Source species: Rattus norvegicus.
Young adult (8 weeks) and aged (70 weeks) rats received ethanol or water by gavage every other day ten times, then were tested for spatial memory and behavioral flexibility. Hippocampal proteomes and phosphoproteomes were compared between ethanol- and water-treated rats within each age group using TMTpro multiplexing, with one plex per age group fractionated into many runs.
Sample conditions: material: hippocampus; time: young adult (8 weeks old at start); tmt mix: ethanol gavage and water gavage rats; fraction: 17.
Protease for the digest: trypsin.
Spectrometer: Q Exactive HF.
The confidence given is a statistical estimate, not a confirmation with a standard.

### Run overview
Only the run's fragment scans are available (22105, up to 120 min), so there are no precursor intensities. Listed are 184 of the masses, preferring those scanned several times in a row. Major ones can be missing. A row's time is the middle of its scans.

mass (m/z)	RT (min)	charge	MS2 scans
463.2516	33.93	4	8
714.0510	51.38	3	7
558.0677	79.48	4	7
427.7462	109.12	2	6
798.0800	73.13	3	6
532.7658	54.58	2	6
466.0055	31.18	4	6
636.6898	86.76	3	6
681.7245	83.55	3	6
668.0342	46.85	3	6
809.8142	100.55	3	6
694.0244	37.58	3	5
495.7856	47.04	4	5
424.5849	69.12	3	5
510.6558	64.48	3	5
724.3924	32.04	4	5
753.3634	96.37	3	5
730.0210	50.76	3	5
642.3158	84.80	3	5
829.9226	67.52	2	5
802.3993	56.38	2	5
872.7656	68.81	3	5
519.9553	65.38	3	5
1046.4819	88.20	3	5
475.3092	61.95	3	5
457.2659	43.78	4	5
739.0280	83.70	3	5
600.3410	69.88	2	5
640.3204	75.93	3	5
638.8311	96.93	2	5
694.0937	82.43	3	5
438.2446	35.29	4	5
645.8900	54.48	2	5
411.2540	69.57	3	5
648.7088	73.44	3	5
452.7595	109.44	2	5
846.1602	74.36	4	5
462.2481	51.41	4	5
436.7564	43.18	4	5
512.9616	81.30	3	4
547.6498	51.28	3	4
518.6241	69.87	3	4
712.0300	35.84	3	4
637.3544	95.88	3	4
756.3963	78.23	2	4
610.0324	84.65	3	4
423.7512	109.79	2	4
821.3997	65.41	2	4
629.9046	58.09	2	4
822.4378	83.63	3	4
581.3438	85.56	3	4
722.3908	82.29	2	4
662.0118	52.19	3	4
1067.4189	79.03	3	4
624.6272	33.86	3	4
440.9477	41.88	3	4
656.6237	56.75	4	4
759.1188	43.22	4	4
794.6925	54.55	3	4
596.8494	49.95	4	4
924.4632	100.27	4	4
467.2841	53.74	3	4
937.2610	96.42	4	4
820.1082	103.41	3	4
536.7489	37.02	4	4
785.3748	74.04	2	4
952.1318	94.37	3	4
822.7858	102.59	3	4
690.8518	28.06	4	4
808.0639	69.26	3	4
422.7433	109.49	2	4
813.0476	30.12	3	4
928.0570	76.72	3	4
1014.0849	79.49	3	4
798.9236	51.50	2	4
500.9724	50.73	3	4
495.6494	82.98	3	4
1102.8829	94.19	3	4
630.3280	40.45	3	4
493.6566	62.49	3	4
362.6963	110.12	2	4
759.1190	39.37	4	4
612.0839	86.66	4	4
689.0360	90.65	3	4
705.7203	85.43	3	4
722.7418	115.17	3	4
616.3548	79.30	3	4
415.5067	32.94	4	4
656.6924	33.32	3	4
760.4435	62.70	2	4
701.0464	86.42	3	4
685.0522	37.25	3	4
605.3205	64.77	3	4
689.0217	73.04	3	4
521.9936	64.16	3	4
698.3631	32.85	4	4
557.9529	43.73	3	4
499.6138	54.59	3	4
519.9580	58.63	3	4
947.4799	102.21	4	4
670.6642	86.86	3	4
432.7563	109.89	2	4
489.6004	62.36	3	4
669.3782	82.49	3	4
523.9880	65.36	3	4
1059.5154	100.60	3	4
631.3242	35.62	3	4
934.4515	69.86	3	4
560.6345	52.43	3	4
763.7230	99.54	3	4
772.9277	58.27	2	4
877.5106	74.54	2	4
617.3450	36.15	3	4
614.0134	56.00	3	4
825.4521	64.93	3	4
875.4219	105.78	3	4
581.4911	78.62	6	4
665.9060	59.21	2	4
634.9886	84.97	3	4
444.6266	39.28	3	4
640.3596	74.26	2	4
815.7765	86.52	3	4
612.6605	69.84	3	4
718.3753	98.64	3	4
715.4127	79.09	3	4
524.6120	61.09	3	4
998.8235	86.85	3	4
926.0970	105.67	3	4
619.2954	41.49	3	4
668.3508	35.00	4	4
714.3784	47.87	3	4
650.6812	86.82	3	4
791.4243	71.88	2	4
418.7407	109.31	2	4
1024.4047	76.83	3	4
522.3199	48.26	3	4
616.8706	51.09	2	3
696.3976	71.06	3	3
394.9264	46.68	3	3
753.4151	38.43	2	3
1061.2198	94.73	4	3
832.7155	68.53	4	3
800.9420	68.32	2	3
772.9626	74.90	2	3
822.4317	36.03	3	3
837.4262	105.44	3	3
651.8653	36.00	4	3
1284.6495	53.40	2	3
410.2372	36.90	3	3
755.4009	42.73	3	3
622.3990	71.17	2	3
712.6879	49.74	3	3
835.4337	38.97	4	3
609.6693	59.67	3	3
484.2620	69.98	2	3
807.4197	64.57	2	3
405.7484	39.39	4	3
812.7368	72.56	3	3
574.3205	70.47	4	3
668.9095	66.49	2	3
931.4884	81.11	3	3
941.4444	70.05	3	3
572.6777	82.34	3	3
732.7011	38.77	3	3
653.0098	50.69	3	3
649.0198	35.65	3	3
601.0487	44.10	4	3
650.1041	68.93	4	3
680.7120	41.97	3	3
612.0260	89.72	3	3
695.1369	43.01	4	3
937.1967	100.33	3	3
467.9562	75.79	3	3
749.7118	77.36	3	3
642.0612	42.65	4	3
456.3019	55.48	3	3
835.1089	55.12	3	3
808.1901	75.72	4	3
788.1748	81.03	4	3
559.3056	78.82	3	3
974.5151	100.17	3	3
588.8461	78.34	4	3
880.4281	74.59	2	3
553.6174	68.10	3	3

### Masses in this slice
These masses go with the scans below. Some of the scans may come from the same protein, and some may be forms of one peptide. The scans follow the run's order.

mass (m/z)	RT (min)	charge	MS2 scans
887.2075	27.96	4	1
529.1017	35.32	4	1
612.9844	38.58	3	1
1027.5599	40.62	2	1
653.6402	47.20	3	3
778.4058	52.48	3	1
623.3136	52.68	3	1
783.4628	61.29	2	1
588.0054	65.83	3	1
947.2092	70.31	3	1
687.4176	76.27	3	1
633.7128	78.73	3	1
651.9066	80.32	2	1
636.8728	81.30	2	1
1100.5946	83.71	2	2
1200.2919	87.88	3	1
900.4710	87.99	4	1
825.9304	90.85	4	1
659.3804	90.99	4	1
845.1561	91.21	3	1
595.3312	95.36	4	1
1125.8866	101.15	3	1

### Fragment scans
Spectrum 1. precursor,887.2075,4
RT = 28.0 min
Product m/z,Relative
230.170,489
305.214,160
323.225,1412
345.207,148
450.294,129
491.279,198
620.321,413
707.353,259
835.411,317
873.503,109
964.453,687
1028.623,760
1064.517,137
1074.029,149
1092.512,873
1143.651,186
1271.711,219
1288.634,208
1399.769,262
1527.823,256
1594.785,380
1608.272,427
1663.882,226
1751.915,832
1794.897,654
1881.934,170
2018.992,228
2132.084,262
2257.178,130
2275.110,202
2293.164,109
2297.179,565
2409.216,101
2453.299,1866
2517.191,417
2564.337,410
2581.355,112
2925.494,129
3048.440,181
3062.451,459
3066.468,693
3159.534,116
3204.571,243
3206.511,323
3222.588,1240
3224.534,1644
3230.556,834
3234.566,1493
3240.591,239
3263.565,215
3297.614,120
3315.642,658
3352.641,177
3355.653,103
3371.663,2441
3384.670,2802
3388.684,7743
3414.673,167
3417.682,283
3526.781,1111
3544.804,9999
Candidate: unidentified

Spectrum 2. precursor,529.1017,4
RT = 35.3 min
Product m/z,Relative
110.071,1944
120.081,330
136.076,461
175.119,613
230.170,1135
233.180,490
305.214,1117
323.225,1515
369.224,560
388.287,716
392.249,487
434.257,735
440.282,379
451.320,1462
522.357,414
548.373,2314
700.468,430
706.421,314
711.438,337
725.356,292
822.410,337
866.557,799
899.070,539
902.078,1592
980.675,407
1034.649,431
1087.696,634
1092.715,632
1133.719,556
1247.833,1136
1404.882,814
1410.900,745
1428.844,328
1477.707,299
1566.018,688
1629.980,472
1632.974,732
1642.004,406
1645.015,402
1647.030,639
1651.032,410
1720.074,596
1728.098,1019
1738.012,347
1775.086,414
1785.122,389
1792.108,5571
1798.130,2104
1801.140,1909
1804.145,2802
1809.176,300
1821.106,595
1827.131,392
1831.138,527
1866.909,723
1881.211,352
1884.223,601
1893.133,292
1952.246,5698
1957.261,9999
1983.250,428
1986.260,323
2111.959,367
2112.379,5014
Candidate: (+304.21)-EK(+304.21)PAVK(+304.21)PK(+304.21)
Assignment confidence: 0.90
Alternative assignments: nothing close
Matched peaks: 305.214 (cleaved tag), 434.257 (b1), 451.320 (y1), 548.373 (y2), 866.557 (b2), 980.675 (y3), 1034.649 (b4), 1133.719 (b5), 1247.833 (y6), 1566.018 (b6)

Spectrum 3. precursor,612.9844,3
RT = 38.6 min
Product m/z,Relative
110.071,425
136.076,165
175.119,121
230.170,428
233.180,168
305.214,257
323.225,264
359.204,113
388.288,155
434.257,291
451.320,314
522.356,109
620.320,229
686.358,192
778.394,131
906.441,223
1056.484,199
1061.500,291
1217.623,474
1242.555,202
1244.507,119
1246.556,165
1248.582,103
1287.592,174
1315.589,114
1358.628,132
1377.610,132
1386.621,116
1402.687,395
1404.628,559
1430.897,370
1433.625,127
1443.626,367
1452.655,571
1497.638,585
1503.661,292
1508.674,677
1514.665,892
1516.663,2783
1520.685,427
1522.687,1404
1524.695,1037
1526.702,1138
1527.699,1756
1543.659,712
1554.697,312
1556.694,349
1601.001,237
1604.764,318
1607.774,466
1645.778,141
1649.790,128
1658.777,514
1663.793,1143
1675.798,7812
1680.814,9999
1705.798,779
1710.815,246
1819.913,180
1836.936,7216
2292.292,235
Candidate: not identified

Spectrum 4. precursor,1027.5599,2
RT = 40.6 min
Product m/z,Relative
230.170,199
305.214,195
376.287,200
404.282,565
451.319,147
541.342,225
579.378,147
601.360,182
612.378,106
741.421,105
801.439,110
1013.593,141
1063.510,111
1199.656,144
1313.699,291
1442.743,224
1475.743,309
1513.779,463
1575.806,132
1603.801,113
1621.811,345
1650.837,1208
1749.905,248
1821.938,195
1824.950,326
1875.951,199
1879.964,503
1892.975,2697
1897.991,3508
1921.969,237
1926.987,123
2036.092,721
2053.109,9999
Candidate: (+304.21)-VHAENGELVAEGAK(+304.21) + a sodium ion in place of a proton (+21.982 Da) (site open)
Assignment confidence: 0.90
Alternative assignments: nothing close
Matched peaks: 305.214 (cleaved tag), 376.287 (a1), 404.282 (b1), 451.319 (y1), 541.342 (b2), 579.378 (y3), 612.378 (b3), 741.421 (b4), 801.439 (y5), 1013.593 (y7), 1199.656 (y9), 1313.699 (y10), 1442.743 (y11), 1475.743 (b11), 1513.779 (y12), 1575.806 (a13), 1603.801 (b13), 1650.837 (y13)

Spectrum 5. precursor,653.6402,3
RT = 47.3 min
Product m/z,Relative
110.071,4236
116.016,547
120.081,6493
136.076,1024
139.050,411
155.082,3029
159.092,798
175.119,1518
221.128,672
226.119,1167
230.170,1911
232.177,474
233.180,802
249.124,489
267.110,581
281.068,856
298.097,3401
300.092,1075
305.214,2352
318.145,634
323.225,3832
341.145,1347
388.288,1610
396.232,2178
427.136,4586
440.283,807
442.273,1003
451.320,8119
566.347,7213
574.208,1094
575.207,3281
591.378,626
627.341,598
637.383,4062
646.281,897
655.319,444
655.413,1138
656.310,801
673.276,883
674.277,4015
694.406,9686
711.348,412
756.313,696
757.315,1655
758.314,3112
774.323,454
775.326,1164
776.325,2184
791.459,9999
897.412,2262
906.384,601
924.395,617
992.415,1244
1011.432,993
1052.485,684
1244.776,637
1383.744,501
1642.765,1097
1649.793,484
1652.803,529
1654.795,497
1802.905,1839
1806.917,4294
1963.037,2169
Candidate: C(+57.02)HEFVTFSC(+57.02)PGADK(+304.21)
Assignment confidence: 0.99
Alternative assignments: nothing close
Matched peaks: 110.071 (imm(H)), 120.081 (imm(F)), 155.082 (internal-PG), 221.128 (internal-TF-CO), 226.119 (internal-PGA), 249.124 (internal-TF), 267.110 (internal-HE), 298.097 (b2), 305.214 (cleaved tag), 341.145 (internal-PGAD), 396.232 (y5++), 427.136 (b3), 451.320 (y1), 566.347 (y2), 574.208 (b4), 637.383 (y3), 673.276 (b5), 694.406 (y4), 756.313 (b6-H2O), 774.323 (b6), 791.459 (y5)

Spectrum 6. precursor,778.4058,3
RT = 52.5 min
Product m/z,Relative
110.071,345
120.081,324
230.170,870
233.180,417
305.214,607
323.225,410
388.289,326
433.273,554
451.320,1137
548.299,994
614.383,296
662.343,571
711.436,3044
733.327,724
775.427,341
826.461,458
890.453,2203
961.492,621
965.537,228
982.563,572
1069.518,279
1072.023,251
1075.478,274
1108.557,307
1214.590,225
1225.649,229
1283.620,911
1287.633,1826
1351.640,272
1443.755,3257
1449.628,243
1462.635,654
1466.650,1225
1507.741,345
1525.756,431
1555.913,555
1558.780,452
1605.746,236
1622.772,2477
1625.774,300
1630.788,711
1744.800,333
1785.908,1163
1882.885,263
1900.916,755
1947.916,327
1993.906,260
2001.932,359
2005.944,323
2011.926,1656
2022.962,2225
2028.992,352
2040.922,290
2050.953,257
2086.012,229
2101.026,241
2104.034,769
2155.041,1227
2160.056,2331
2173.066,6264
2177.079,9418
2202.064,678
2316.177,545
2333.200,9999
Candidate: (+304.21)-QDNLDAFNERDPYK(+304.21)
Assignment confidence: 0.99
Alternative assignments: nothing close
Matched peaks: 120.081 (imm(F)), 305.214 (cleaved tag), 433.273 (b1), 451.320 (y1), 548.299 (b2), 614.383 (y2), 662.343 (b3), 711.436 (y3), 775.427 (b4), 826.461 (y4), 890.453 (b5), 961.492 (b6), 965.537 (y5-NH3), 982.563 (y5), 1108.557 (b7), 1225.649 (y7), 1351.640 (b9), 1443.755 (y9), 1507.741 (b10), 1558.780 (y10), 1605.746 (b11-NH3), 1622.772 (b11), 1785.908 (y12), 1882.885 (b13), 2333.200 (precursor)

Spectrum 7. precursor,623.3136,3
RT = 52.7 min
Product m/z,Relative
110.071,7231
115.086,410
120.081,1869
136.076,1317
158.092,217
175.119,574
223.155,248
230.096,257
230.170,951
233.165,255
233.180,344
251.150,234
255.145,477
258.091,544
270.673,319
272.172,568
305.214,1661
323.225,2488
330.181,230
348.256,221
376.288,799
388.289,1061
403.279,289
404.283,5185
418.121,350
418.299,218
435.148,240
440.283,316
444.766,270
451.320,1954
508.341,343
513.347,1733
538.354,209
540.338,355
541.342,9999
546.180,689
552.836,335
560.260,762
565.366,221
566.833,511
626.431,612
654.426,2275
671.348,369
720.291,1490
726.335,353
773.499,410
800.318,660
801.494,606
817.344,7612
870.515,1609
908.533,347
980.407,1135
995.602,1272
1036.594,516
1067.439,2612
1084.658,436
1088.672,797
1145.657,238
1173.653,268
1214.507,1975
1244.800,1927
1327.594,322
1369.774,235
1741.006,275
Candidate: (+304.21)-VHLFSYPC(+57.02)C(+57.02)QPR
Assignment confidence: 0.99
Alternative assignments: nothing close
Matched peaks: 110.071 (imm(H)), 120.081 (imm(F)), 136.076 (imm(Y)), 158.092 (y1-NH3), 175.119 (y1), 223.155 (internal-HL-CO), 230.096 (internal-PC(+57.02)-CO), 251.150 (internal-HL), 255.145 (y2-NH3), 258.091 (internal-PC(+57.02)), 272.172 (y2), 305.214 (cleaved tag), 376.288 (a1), 404.283 (b1), 418.121 (internal-PC(+57.02)C(+57.02)), 444.766 (b5++), 513.347 (a2), 541.342 (b2), 546.180 (internal-PC(+57.02)C(+57.02)Q), 560.260 (y4), 626.431 (a3), 654.426 (b3), 720.291 (y5), 773.499 (a4), 800.318 (y6-NH3), 801.494 (b4), 817.344 (y6), 870.515 (b5-H2O), 980.407 (y7), 1067.439 (y8), 1214.507 (y9), 1327.594 (y10)

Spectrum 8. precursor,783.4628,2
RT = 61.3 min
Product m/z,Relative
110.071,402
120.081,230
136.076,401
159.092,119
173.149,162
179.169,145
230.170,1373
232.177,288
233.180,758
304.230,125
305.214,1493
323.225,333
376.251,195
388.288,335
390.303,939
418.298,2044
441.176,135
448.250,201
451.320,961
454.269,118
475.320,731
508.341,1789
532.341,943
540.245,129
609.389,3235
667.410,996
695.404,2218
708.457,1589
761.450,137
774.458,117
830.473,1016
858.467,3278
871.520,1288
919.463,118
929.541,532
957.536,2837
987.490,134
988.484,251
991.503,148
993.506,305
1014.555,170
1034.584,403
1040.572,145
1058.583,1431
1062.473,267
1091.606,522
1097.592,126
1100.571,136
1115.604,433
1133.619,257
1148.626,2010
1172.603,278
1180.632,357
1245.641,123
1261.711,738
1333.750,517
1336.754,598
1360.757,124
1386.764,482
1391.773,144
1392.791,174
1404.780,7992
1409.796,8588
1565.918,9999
Candidate: (+304.21)-LGGYYVTGK(+304.21)
Assignment confidence: 0.99
Alternative assignments: nothing close
Matched peaks: 136.076 (imm(Y)), 305.214 (cleaved tag), 390.303 (a1), 418.298 (b1), 441.176 (internal-GGYY), 451.320 (y1), 475.320 (b2), 508.341 (y2), 532.341 (b3), 609.389 (y3), 667.410 (a4), 695.404 (b4), 708.457 (y4), 774.458 (precursor-H2O++), 830.473 (a5), 858.467 (b5), 871.520 (y5), 929.541 (a6), 957.536 (b6), 1034.584 (y6), 1040.572 (b7-H2O), 1058.583 (b7), 1091.606 (y7), 1097.592 (b8-H2O), 1115.604 (b8), 1148.626 (y8), 1565.918 (precursor)

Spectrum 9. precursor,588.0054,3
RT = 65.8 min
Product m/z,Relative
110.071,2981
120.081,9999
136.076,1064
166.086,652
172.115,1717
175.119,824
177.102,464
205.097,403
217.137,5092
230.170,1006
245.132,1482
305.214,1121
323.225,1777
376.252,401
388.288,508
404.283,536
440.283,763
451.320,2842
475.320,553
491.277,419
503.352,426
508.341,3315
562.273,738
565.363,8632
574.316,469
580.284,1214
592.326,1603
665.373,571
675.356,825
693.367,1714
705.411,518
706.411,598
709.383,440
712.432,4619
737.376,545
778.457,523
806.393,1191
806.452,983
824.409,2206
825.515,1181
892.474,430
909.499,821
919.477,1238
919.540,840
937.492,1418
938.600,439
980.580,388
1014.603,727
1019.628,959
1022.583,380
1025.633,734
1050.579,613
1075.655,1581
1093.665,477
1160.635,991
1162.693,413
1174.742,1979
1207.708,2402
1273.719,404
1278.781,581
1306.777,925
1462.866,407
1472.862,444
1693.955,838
Candidate: MLLNQHSLLFGGK(+304.21)
Assignment confidence: 0.99
Alternative assignments: nothing close
Matched peaks: 110.071 (imm(H)), 120.081 (imm(F)), 177.102 (internal-FG-CO), 205.097 (internal-FG), 217.137 (a2), 245.132 (b2), 305.214 (cleaved tag), 451.320 (y1), 508.341 (y2), 565.363 (y3), 709.383 (a6), 712.432 (y4), 737.376 (b6), 806.393 (b7-H2O), 824.409 (b7), 825.515 (y5), 909.499 (a8), 919.477 (b8-H2O), 937.492 (b8), 938.600 (y6), 1022.583 (a9), 1025.633 (y7), 1050.579 (b9), 1162.693 (y8), 1273.719 (y9-NH3)

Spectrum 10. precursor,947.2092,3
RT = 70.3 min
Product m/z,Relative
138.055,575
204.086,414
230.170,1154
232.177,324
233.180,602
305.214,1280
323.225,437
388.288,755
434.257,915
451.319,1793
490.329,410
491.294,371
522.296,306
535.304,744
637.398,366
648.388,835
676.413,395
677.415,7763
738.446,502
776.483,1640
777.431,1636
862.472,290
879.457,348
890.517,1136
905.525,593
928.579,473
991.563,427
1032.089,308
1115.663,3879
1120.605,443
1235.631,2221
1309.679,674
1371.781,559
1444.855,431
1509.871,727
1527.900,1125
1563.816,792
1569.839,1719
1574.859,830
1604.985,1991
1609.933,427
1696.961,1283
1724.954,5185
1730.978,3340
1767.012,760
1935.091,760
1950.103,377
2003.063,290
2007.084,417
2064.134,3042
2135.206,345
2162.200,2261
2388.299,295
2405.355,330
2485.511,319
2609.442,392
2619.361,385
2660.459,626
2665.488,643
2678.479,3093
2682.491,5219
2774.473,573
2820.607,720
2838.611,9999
Candidate: (+304.21)-ETIELTEDGK(+304.21)PLEVPEK(+304.21)
Assignment confidence: 0.99
Alternative assignments: nothing close
Matched peaks: 305.214 (cleaved tag), 434.257 (b1), 451.319 (y1), 490.329 (internal-GK(+304.21)), 535.304 (b2), 648.388 (b3), 677.415 (y3), 776.483 (y4), 777.431 (b4), 890.517 (b5), 905.525 (y5), 991.563 (b6), 1032.089 (y13++), 1115.663 (y7), 1120.605 (b7), 1235.631 (b8), 1604.985 (y9), 1696.961 (a10), 1724.954 (b10), 1935.091 (b12), 1950.103 (y12), 2064.134 (b13)

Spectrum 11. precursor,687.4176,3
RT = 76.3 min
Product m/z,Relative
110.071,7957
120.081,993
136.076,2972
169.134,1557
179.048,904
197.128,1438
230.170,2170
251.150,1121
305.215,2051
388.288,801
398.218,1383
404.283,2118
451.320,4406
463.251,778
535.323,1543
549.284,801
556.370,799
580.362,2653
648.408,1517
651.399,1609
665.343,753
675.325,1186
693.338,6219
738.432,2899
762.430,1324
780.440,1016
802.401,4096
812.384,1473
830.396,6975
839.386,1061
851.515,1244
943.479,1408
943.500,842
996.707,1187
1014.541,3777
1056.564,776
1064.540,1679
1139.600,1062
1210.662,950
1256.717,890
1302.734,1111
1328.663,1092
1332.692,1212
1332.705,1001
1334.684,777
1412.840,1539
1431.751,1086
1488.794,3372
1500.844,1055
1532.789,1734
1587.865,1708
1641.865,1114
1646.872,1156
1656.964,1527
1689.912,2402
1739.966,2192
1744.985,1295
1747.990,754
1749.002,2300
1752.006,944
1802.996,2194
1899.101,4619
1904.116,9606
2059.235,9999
Candidate: (+304.21)-VMIWDDLK(+304.21)K(+304.21)
Assignment confidence: 0.90
Alternative assignments: nothing close
Matched peaks: 305.215 (cleaved tag), 404.283 (b1), 451.320 (y1), 535.323 (b2), 556.370 (y4++), 648.408 (b3), 996.707 (y3), 1064.540 (b6), 1412.840 (y6), 1656.964 (y8)

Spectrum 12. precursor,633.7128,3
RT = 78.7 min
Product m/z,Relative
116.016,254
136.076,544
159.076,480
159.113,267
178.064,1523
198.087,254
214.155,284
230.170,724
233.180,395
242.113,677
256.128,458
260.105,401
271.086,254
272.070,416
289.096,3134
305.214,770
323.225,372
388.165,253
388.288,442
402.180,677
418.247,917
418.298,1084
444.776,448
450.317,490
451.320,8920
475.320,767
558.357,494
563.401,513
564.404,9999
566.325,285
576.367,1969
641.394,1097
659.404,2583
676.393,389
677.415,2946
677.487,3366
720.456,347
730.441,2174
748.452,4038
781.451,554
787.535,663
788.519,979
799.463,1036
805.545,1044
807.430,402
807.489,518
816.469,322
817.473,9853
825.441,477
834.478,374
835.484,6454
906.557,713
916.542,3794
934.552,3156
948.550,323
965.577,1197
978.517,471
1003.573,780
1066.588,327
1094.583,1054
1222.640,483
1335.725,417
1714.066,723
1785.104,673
Candidate: (+304.21)-LGTTASVC(+57.02)QLLK(+304.21)
Assignment confidence: 0.99
Alternative assignments: nothing close
Matched peaks: 159.076 (internal-GT), 260.105 (internal-VC(+57.02)), 289.096 (internal-C(+57.02)Q), 305.214 (cleaved tag), 388.165 (internal-VC(+57.02)Q), 402.180 (internal-C(+57.02)QL), 418.298 (b1), 451.320 (y1), 475.320 (b2), 558.357 (b3-H2O), 564.404 (y2), 576.367 (b3), 659.404 (b4-H2O), 677.415 (b4), 677.487 (y3), 720.456 (a5), 730.441 (b5-H2O), 748.452 (b5), 787.535 (y4-H2O), 788.519 (y4-NH3), 805.545 (y4), 807.489 (a6), 817.473 (b6-H2O), 835.484 (b6), 906.557 (a7), 916.542 (b7-H2O), 934.552 (b7), 948.550 (y5-NH3), 965.577 (y5), 1066.588 (a8), 1094.583 (b8), 1222.640 (b9), 1335.725 (b10)

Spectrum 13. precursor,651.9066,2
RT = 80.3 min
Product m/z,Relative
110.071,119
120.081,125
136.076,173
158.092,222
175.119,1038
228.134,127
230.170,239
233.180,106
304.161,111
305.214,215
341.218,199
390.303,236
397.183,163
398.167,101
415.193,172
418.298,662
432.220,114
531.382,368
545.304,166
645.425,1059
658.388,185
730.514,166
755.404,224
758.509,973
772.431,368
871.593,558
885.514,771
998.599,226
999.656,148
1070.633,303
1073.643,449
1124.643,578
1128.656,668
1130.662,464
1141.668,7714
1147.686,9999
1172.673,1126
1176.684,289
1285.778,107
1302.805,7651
Candidate: (+304.21)-LINLLQER
Assignment confidence: 0.50
Alternative assignments: (+304.21)-IINIIQER (prob. 0.50)
Matched peaks (best match): 158.092 (y1-NH3), 175.119 (y1), 304.161 (y2), 305.214 (cleaved tag), 390.303 (a1), 415.193 (y3-NH3), 418.298 (b1), 432.220 (y3), 531.382 (b2), 545.304 (y4), 645.425 (b3), 658.388 (y5), 730.514 (a4), 755.404 (y6-NH3), 758.509 (b4), 772.431 (y6), 871.593 (b5), 885.514 (y7), 999.656 (b6), 1302.805 (precursor)

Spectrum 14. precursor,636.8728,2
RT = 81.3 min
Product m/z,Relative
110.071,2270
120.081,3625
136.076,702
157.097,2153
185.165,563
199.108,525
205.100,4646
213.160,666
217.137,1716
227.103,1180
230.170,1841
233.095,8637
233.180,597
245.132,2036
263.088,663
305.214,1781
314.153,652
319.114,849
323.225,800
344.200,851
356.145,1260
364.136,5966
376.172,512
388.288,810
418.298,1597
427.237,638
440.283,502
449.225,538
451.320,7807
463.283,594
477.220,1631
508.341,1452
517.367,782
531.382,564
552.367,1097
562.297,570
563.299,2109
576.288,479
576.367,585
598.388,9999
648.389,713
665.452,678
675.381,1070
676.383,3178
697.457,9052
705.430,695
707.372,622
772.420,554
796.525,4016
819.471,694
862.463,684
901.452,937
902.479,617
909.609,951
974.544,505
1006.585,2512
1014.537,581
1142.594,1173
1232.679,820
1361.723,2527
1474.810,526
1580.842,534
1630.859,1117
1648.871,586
Candidate: TMMLVVFK(+304.21)
Assignment confidence: 0.99
Alternative assignments: nothing close
Matched peaks: 120.081 (imm(F)), 185.165 (internal-LV-CO), 205.100 (a2), 213.160 (internal-LV), 217.137 (internal-ML-CO), 233.095 (b2), 245.132 (internal-ML), 263.088 (internal-MM), 305.214 (cleaved tag), 344.200 (internal-MLV), 364.136 (b3), 376.172 (internal-MML), 449.225 (a4), 451.320 (y1), 477.220 (b4), 576.288 (b5), 598.388 (y2), 697.457 (y3), 796.525 (y4), 909.609 (y5)

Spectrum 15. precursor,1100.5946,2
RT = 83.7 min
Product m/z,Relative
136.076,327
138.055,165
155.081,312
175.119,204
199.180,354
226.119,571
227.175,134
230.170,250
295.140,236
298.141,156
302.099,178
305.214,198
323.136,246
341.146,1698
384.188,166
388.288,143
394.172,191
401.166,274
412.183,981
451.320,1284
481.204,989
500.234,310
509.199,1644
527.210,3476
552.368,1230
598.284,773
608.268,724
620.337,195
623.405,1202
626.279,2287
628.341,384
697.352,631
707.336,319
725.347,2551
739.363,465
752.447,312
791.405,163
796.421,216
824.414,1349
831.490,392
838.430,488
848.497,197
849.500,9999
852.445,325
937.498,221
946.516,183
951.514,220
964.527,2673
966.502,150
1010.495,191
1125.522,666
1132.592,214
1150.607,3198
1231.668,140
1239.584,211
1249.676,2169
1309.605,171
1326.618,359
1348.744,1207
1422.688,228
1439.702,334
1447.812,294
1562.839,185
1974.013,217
Candidate: IIPGADADVVVWDPEATK(+304.21)
Assignment confidence: 0.99
Alternative assignments: nothing close
Matched peaks: 155.081 (internal-PG), 199.180 (a2), 226.119 (internal-PGA), 227.175 (b2), 298.141 (internal-PEA), 302.099 (internal-DAD), 305.214 (cleaved tag), 341.146 (internal-PGAD), 401.166 (internal-DADV), 412.183 (internal-PGADA), 451.320 (y1), 527.210 (internal-PGADAD), 552.368 (y2), 620.337 (b7-H2O), 623.405 (y3), 752.447 (y4), 831.490 (y5-H2O), 849.500 (y5), 852.445 (b9), 946.516 (y6-H2O), 951.514 (b10), 964.527 (y6), 1132.592 (y7-H2O), 1150.607 (y7), 1231.668 (y8-H2O), 1249.676 (y8), 1348.744 (y9), 1447.812 (y10), 1562.839 (y11), 1974.013 (y16)

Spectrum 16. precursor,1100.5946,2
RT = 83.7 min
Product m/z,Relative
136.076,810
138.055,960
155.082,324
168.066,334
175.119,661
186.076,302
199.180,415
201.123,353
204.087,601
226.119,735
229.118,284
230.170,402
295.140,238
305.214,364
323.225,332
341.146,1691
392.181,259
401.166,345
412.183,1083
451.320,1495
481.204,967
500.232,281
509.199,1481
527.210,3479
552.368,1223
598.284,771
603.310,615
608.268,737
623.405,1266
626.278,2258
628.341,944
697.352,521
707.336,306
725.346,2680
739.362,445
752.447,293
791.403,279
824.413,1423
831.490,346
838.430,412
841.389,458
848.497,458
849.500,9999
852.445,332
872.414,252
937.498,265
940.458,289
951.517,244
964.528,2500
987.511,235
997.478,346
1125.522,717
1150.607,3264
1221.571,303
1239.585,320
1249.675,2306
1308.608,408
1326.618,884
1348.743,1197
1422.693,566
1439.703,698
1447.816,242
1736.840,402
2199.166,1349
Same precursor as scan 15 and at about the same time. Shared peaks include that scan's y3, y4, y5, y6, y7, y8, y9 and y10.
Candidate: IIPGADADVVVWDPEATK(+304.21)
Assignment confidence: 0.99
Alternative assignments: nothing close
Matched peaks: 155.082 (internal-PG), 199.180 (a2), 226.119 (internal-PGA), 305.214 (cleaved tag), 341.146 (internal-PGAD), 401.166 (internal-DADV), 412.183 (internal-PGADA), 451.320 (y1), 527.210 (internal-PGADAD), 552.368 (y2), 623.405 (y3), 752.447 (y4), 831.490 (y5-H2O), 849.500 (y5), 852.445 (b9), 951.517 (b10), 964.528 (y6), 987.511 (y16++), 1150.607 (y7), 1249.675 (y8), 1348.743 (y9), 1447.816 (y10)

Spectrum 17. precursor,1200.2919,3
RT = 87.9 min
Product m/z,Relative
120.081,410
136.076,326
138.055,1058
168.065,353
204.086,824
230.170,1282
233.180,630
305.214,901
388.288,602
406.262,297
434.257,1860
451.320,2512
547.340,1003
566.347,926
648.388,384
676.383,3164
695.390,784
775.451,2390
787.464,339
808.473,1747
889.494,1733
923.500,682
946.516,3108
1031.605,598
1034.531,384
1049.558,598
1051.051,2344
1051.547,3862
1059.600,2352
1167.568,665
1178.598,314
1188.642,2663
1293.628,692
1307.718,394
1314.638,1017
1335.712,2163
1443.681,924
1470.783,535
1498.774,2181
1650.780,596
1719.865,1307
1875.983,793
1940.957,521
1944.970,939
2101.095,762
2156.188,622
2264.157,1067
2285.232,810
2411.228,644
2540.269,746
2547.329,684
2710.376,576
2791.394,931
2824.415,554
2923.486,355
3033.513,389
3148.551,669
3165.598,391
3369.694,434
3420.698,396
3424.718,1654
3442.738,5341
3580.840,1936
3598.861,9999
Candidate: (+304.21)-ELEVNGIEFYPQK(+304.21)EFDEDLEDK(+304.21)
Assignment confidence: 0.99
Alternative assignments: nothing close
Matched peaks: 120.081 (imm(F)), 136.076 (imm(Y)), 305.214 (cleaved tag), 406.262 (a1), 434.257 (b1), 451.320 (y1), 547.340 (b2), 566.347 (y2), 648.388 (a3), 676.383 (b3), 695.390 (y3), 775.451 (b4), 787.464 (internal-PQK(+304.21)E), 808.473 (y4), 889.494 (b5), 923.500 (y5), 946.516 (b6), 1031.605 (a7), 1034.531 (y6-H2O), 1049.558 (internal-PQK(+304.21)EFD), 1051.051 (y12++), 1051.547 (y12++ isotope), 1059.600 (b7), 1167.568 (y7), 1188.642 (b8), 1307.718 (a9), 1314.638 (y8), 1335.712 (b9), 1443.681 (y9), 1470.783 (a10), 1498.774 (b10), 1875.983 (y10), 2101.095 (y12), 2156.188 (b13), 2264.157 (y13), 2285.232 (b14), 2411.228 (y14), 2540.269 (y15), 2547.329 (b16), 2710.376 (y17), 2791.394 (b18), 2824.415 (y18), 2923.486 (y19), 3033.513 (b20), 3148.551 (b21), 3165.598 (y21), 3598.861 (precursor)

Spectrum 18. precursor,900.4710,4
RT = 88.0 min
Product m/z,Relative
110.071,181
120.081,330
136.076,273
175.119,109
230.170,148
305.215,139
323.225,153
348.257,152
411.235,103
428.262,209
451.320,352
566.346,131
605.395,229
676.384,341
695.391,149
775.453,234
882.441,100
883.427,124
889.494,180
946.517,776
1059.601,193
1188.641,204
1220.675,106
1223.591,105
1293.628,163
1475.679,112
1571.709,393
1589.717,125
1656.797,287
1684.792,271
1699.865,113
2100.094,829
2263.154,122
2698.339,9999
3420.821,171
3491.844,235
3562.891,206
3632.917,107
The same neutral mass as scan 17, at another charge and at about the same time. Recurring here: that scan's b4, b5, b6, b7, b8, y1, y2 and y3.
Candidate: (+304.21)-ELEVNGIEFYPQK(+304.21)EFDEDLEDK(+304.21)
Assignment confidence: 0.90
Alternative assignments: nothing close
Matched peaks: 120.081 (imm(F)), 136.076 (imm(Y)), 305.215 (cleaved tag), 451.320 (y1), 566.346 (y2), 676.384 (b3), 695.391 (y3), 775.453 (b4), 889.494 (b5), 946.517 (b6), 1059.601 (b7), 1188.641 (b8)

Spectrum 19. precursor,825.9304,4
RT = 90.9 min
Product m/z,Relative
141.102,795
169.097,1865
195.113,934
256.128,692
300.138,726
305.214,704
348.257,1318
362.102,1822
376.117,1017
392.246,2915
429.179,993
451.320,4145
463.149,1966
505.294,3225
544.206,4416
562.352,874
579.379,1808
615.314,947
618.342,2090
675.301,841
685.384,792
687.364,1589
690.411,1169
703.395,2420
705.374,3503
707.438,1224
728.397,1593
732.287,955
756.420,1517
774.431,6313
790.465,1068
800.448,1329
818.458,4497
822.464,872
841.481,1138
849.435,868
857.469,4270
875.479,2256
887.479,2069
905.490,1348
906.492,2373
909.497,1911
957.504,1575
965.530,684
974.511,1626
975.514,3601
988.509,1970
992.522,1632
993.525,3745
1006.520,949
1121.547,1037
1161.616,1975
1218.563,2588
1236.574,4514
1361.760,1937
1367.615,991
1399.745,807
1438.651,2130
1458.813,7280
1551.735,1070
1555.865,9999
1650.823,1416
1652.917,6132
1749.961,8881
Candidate: (+304.21)-AEPTATMDDMALPPPPPELLSDQQK(+304.21)
Assignment confidence: 0.99
Alternative assignments: nothing close
Matched peaks: 195.113 (internal-PP), 305.214 (cleaved tag), 348.257 (a1), 362.102 (internal-MDD), 451.320 (y1), 463.149 (internal-TMDD), 505.294 (b2), 562.352 (y2-NH3), 579.379 (y2), 615.314 (internal-PPPPPE), 685.384 (b4-H2O), 690.411 (y3-NH3), 703.395 (b4), 707.438 (y3), 756.420 (b5-H2O), 774.431 (b5), 822.464 (y4), 857.469 (b6-H2O), 875.479 (b6), 909.497 (y5), 988.509 (b7-H2O), 1006.520 (b7), 1121.547 (b8), 1218.563 (b9-H2O), 1236.574 (b9), 1361.760 (y9), 1367.615 (b10), 1438.651 (b11), 1458.813 (y10), 1551.735 (b12), 1555.865 (y11), 1652.917 (y12), 1749.961 (y13)

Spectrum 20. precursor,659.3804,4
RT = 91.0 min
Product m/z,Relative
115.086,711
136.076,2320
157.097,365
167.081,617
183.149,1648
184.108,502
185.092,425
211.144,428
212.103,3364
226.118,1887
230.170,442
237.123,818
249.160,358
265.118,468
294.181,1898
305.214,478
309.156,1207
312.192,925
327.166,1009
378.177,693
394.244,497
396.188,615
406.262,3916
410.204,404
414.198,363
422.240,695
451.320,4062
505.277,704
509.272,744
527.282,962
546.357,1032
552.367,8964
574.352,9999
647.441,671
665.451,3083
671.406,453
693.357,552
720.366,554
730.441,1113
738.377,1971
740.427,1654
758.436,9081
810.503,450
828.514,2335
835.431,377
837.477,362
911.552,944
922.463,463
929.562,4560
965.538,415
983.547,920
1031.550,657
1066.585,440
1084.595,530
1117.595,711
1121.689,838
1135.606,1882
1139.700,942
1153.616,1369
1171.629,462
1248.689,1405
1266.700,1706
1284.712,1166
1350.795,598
Candidate: (+304.21)-TPAPSPQTSIPNPITYLTK(+304.21)
Assignment confidence: 0.99
Alternative assignments: nothing close
Matched peaks: 136.076 (imm(Y)), 157.097 (internal-PS-CO), 167.081 (internal-PS-H2O), 183.149 (internal-IP-CO), 184.108 (internal-PN-CO), 185.092 (internal-PS), 211.144 (internal-IP), 212.103 (internal-PN), 226.118 (internal-PQ), 237.123 (internal-TY-CO), 265.118 (internal-TY), 294.181 (internal-PIT-H2O), 305.214 (cleaved tag), 309.156 (internal-PNP), 312.192 (internal-PIT), 327.166 (internal-PQT), 406.262 (b1), 410.204 (internal-PSPQ), 414.198 (internal-SPQT), 422.240 (internal-IPNP), 451.320 (y1), 527.282 (internal-PQTSI), 546.357 (a3), 552.367 (y2), 574.352 (b3), 647.441 (y3-H2O), 665.451 (y3), 671.406 (b4), 730.441 (a5), 740.427 (b5-H2O), 758.436 (b5), 810.503 (y4-H2O), 828.514 (y4), 837.477 (b6-H2O), 911.552 (y5-H2O), 929.562 (y5), 965.538 (b7-H2O), 983.547 (b7), 1084.595 (b8), 1121.689 (y7-H2O), 1139.700 (y7), 1153.616 (b9-H2O), 1171.629 (b9), 1266.700 (b10-H2O), 1284.712 (b10), 1350.795 (y9)

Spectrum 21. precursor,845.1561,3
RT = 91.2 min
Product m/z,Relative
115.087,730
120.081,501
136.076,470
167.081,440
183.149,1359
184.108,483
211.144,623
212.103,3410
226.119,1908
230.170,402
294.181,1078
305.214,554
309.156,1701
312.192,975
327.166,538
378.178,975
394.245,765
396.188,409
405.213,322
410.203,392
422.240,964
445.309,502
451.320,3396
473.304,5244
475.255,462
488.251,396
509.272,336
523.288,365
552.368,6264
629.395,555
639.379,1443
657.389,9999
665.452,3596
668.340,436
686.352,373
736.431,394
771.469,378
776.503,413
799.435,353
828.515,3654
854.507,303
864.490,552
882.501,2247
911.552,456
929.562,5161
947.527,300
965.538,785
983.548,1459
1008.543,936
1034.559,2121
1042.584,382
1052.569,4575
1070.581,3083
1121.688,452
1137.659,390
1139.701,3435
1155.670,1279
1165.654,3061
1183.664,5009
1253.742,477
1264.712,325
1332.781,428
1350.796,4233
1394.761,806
Against scan 20, the neutral mass is about 101.05 Da lighter. Shared peaks include scan 20's y1, y2, y3, y4, y5, y7 and y9. Shifted by that mass: that scan's b3 to 473.304 (b2 here), b5 to 657.389 (b4 here), b7 to 882.501 (b6 here), b8 to 983.548 (b7 here), b9 to 1070.581 (b8 here).
Candidate: (+304.21)-PAPSPQTSIPNPITYLTK(+304.21)
Assignment confidence: 0.99
Alternative assignments: nothing close
Matched peaks: 136.076 (imm(Y)), 183.149 (internal-IP-CO), 184.108 (internal-PN-CO), 211.144 (internal-IP), 212.103 (internal-PN), 226.119 (internal-PQ), 294.181 (internal-PIT-H2O), 305.214 (cleaved tag), 309.156 (internal-PNP), 312.192 (internal-PIT), 327.166 (internal-PQT), 410.203 (internal-PSPQ), 422.240 (internal-IPNP), 445.309 (a2), 451.320 (y1), 473.304 (b2), 475.255 (internal-PITY), 523.288 (internal-PNPIT), 552.368 (y2), 629.395 (a4), 639.379 (b4-H2O), 657.389 (b4), 665.452 (y3), 686.352 (internal-PNPITY), 736.431 (b5-H2O), 828.515 (y4), 854.507 (a6), 864.490 (b6-H2O), 882.501 (b6), 911.552 (y5-H2O), 929.562 (y5), 965.538 (b7-H2O), 983.548 (b7), 1042.584 (a8), 1052.569 (b8-H2O), 1070.581 (b8), 1121.688 (y7-H2O), 1139.701 (y7), 1155.670 (a9), 1165.654 (b9-H2O), 1183.664 (b9), 1253.742 (y8), 1332.781 (y9-H2O), 1350.796 (y9), 1394.761 (b11)

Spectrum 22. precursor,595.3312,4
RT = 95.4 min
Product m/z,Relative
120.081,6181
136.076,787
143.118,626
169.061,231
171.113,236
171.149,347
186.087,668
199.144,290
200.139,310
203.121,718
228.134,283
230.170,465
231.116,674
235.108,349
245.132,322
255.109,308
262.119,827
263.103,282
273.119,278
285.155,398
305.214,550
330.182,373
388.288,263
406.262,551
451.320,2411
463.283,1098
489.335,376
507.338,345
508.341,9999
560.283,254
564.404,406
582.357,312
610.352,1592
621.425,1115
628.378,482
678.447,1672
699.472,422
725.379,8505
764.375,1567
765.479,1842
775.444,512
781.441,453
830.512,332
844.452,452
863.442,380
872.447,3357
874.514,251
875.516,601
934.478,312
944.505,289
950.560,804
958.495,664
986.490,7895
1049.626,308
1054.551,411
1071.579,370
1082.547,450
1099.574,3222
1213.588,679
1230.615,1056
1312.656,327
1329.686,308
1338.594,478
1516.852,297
Candidate: (+304.21)-TGFDFNIMVVGQSGLGK(+304.21)
Assignment confidence: 0.99
Alternative assignments: nothing close
Matched peaks: 120.081 (imm(F)), 143.118 (internal-GL-CO), 171.113 (internal-GL), 171.149 (internal-VV-CO), 186.087 (internal-GQ), 199.144 (internal-VV), 200.139 (internal-NI-CO), 203.121 (internal-MV-CO), 228.134 (internal-NI), 231.116 (internal-MV), 235.108 (internal-FD-CO), 245.132 (internal-IM), 255.109 (internal-GQS-H2O), 262.119 (internal-FN), 263.103 (internal-FD), 273.119 (internal-GQS), 285.155 (internal-VGQ), 305.214 (cleaved tag), 330.182 (internal-MVV), 406.262 (b1), 451.320 (y1), 463.283 (b2), 508.341 (y2), 582.357 (a3), 610.352 (b3), 621.425 (y3), 678.447 (y4), 725.379 (b4), 765.479 (y5), 844.452 (a5), 872.447 (b5), 950.560 (y7), 958.495 (a6), 986.490 (b6), 1049.626 (y8), 1071.579 (a7), 1082.547 (b7-NH3), 1099.574 (b7), 1213.588 (b8-NH3), 1230.615 (b8), 1312.656 (b9-NH3), 1329.686 (b9)

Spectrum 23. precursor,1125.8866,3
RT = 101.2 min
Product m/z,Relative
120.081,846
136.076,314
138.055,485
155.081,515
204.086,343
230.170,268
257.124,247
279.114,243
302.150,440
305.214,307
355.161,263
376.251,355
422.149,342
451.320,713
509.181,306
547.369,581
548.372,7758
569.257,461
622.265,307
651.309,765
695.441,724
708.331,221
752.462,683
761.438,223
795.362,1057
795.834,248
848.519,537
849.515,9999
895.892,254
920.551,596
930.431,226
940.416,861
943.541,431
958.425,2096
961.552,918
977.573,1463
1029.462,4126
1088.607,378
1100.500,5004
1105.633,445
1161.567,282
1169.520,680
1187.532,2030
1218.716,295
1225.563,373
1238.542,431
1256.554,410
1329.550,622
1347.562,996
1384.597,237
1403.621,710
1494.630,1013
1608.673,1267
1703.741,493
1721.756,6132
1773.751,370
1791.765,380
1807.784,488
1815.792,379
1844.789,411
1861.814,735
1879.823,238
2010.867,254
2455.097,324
Candidate: (+304.21)-AC(+57.02)DGSYAASC(+57.02)FNLSAMFLQGAPGFPK(+304.21)
Assignment confidence: 0.99
Alternative assignments: nothing close
Matched peaks: 120.081 (imm(F)), 136.076 (imm(Y)), 155.081 (internal-PG), 257.124 (internal-QGA), 279.114 (internal-MF), 302.150 (internal-PGF), 305.214 (cleaved tag), 376.251 (b1), 422.149 (internal-C(+57.02)FN), 451.320 (y1), 509.181 (internal-SC(+57.02)FN), 548.372 (y2), 651.309 (b3), 695.441 (y3), 708.331 (b4), 752.462 (y4), 795.362 (b5), 849.515 (y5), 920.551 (y6), 930.431 (a6), 940.416 (b6-H2O), 958.425 (b6), 977.573 (y7), 1029.462 (b7), 1088.607 (y8-NH3), 1100.500 (b8), 1105.633 (y8), 1169.520 (b9-H2O), 1187.532 (b9), 1218.716 (y9), 1329.550 (b10-H2O), 1347.562 (b10), 1494.630 (b11), 1608.673 (b12), 1703.741 (b13-H2O), 1721.756 (b13), 1791.765 (b14-NH3), 1861.814 (b15-H2O), 1879.823 (b15), 2010.867 (b16)

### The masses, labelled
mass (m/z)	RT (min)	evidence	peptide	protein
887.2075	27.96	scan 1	unlabelled	-
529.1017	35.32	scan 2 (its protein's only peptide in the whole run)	(+304.21)-EK(+304.21)PAVK(+304.21)PK(+304.21)	Krr1 (rests on one peptide)
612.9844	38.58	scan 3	unlabelled	-
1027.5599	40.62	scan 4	(+304.21)-VHAENGELVAEGAK(+304.21), carrying a sodium ion in place of a proton (+21.982 Da) at an undetermined site	Dpysl5
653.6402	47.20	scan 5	C(+57.02)HEFVTFSC(+57.02)PGADK(+304.21)	Prkca (or a close relative)
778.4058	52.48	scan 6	(+304.21)-QDNLDAFNERDPYK(+304.21)	Strip1
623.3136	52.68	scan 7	(+304.21)-VHLFSYPC(+57.02)C(+57.02)QPR	Eml2
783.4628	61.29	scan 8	(+304.21)-LGGYYVTGK(+304.21)	Coa7
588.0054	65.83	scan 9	MLLNQHSLLFGGK(+304.21)	Pdk1
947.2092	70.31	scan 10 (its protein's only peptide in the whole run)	(+304.21)-ETIELTEDGK(+304.21)PLEVPEK(+304.21)	Slc17a6 (rests on one peptide)
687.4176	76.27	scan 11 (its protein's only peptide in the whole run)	(+304.21)-VMIWDDLK(+304.21)K(+304.21)	Wdr45b (rests on one peptide)
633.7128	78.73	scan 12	(+304.21)-LGTTASVC(+57.02)QLLK(+304.21)	Eml2
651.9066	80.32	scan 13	(+304.21)-LINLLQER (I or L uncertain)	Ndufb10
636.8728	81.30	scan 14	TMMLVVFK(+304.21)	Strip1
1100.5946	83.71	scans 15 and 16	IIPGADADVVVWDPEATK(+304.21)	Dpysl5
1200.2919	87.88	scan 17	(+304.21)-ELEVNGIEFYPQK(+304.21)EFDEDLEDK(+304.21)	Septin3
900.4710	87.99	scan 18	(+304.21)-ELEVNGIEFYPQK(+304.21)EFDEDLEDK(+304.21)	Septin3
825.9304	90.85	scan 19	(+304.21)-AEPTATMDDMALPPPPPELLSDQQK(+304.21)	Raph1
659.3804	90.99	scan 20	(+304.21)-TPAPSPQTSIPNPITYLTK(+304.21)	Ndufb10
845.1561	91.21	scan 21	(+304.21)-PAPSPQTSIPNPITYLTK(+304.21)	Ndufb10
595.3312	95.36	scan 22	(+304.21)-TGFDFNIMVVGQSGLGK(+304.21)	Septin3
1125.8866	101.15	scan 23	(+304.21)-AC(+57.02)DGSYAASC(+57.02)FNLSAMFLQGAPGFPK(+304.21)	Coa7

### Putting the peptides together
- Scans 4, 15 and 16: 2 peptides of Dihydropyrimidinase-related protein 5 (Dpysl5, Q9JHU0). These scans cover residues 190-203 and 394-411 of its 564 residues.
- Scans 6 and 14: 2 peptides of Striatin-interacting protein 1 (Strip1, G3V8E2). These scans cover residues 416-429 and 741-748 of its 892 residues.
- Scans 7 and 12: 2 peptides of EMAP like 2 (Eml2, A0A8L2QPN8). These scans cover residues 117-128 and 789-800 of its 841 residues.
- Scans 8 and 23: 2 peptides of Cytochrome c oxidase assembly factor 7 (Coa7, A6JYU7). These scans cover residues 74-82 and 141-166 of its 231 residues.
- Scans 13, 20 and 21: 3 peptides of NADH dehydrogenase [ubiquinone] 1 beta subcomplex subunit 10 (Ndufb10, A6HCX0). These scans cover residues 17-35 and 102-109 of its 176 residues.
- Scans 17, 18 and 22: 2 peptides of Neuronal-specific septin-3 (Septin3, Q9WU34). These scans cover residues 58-74 and 227-248 of its 358 residues.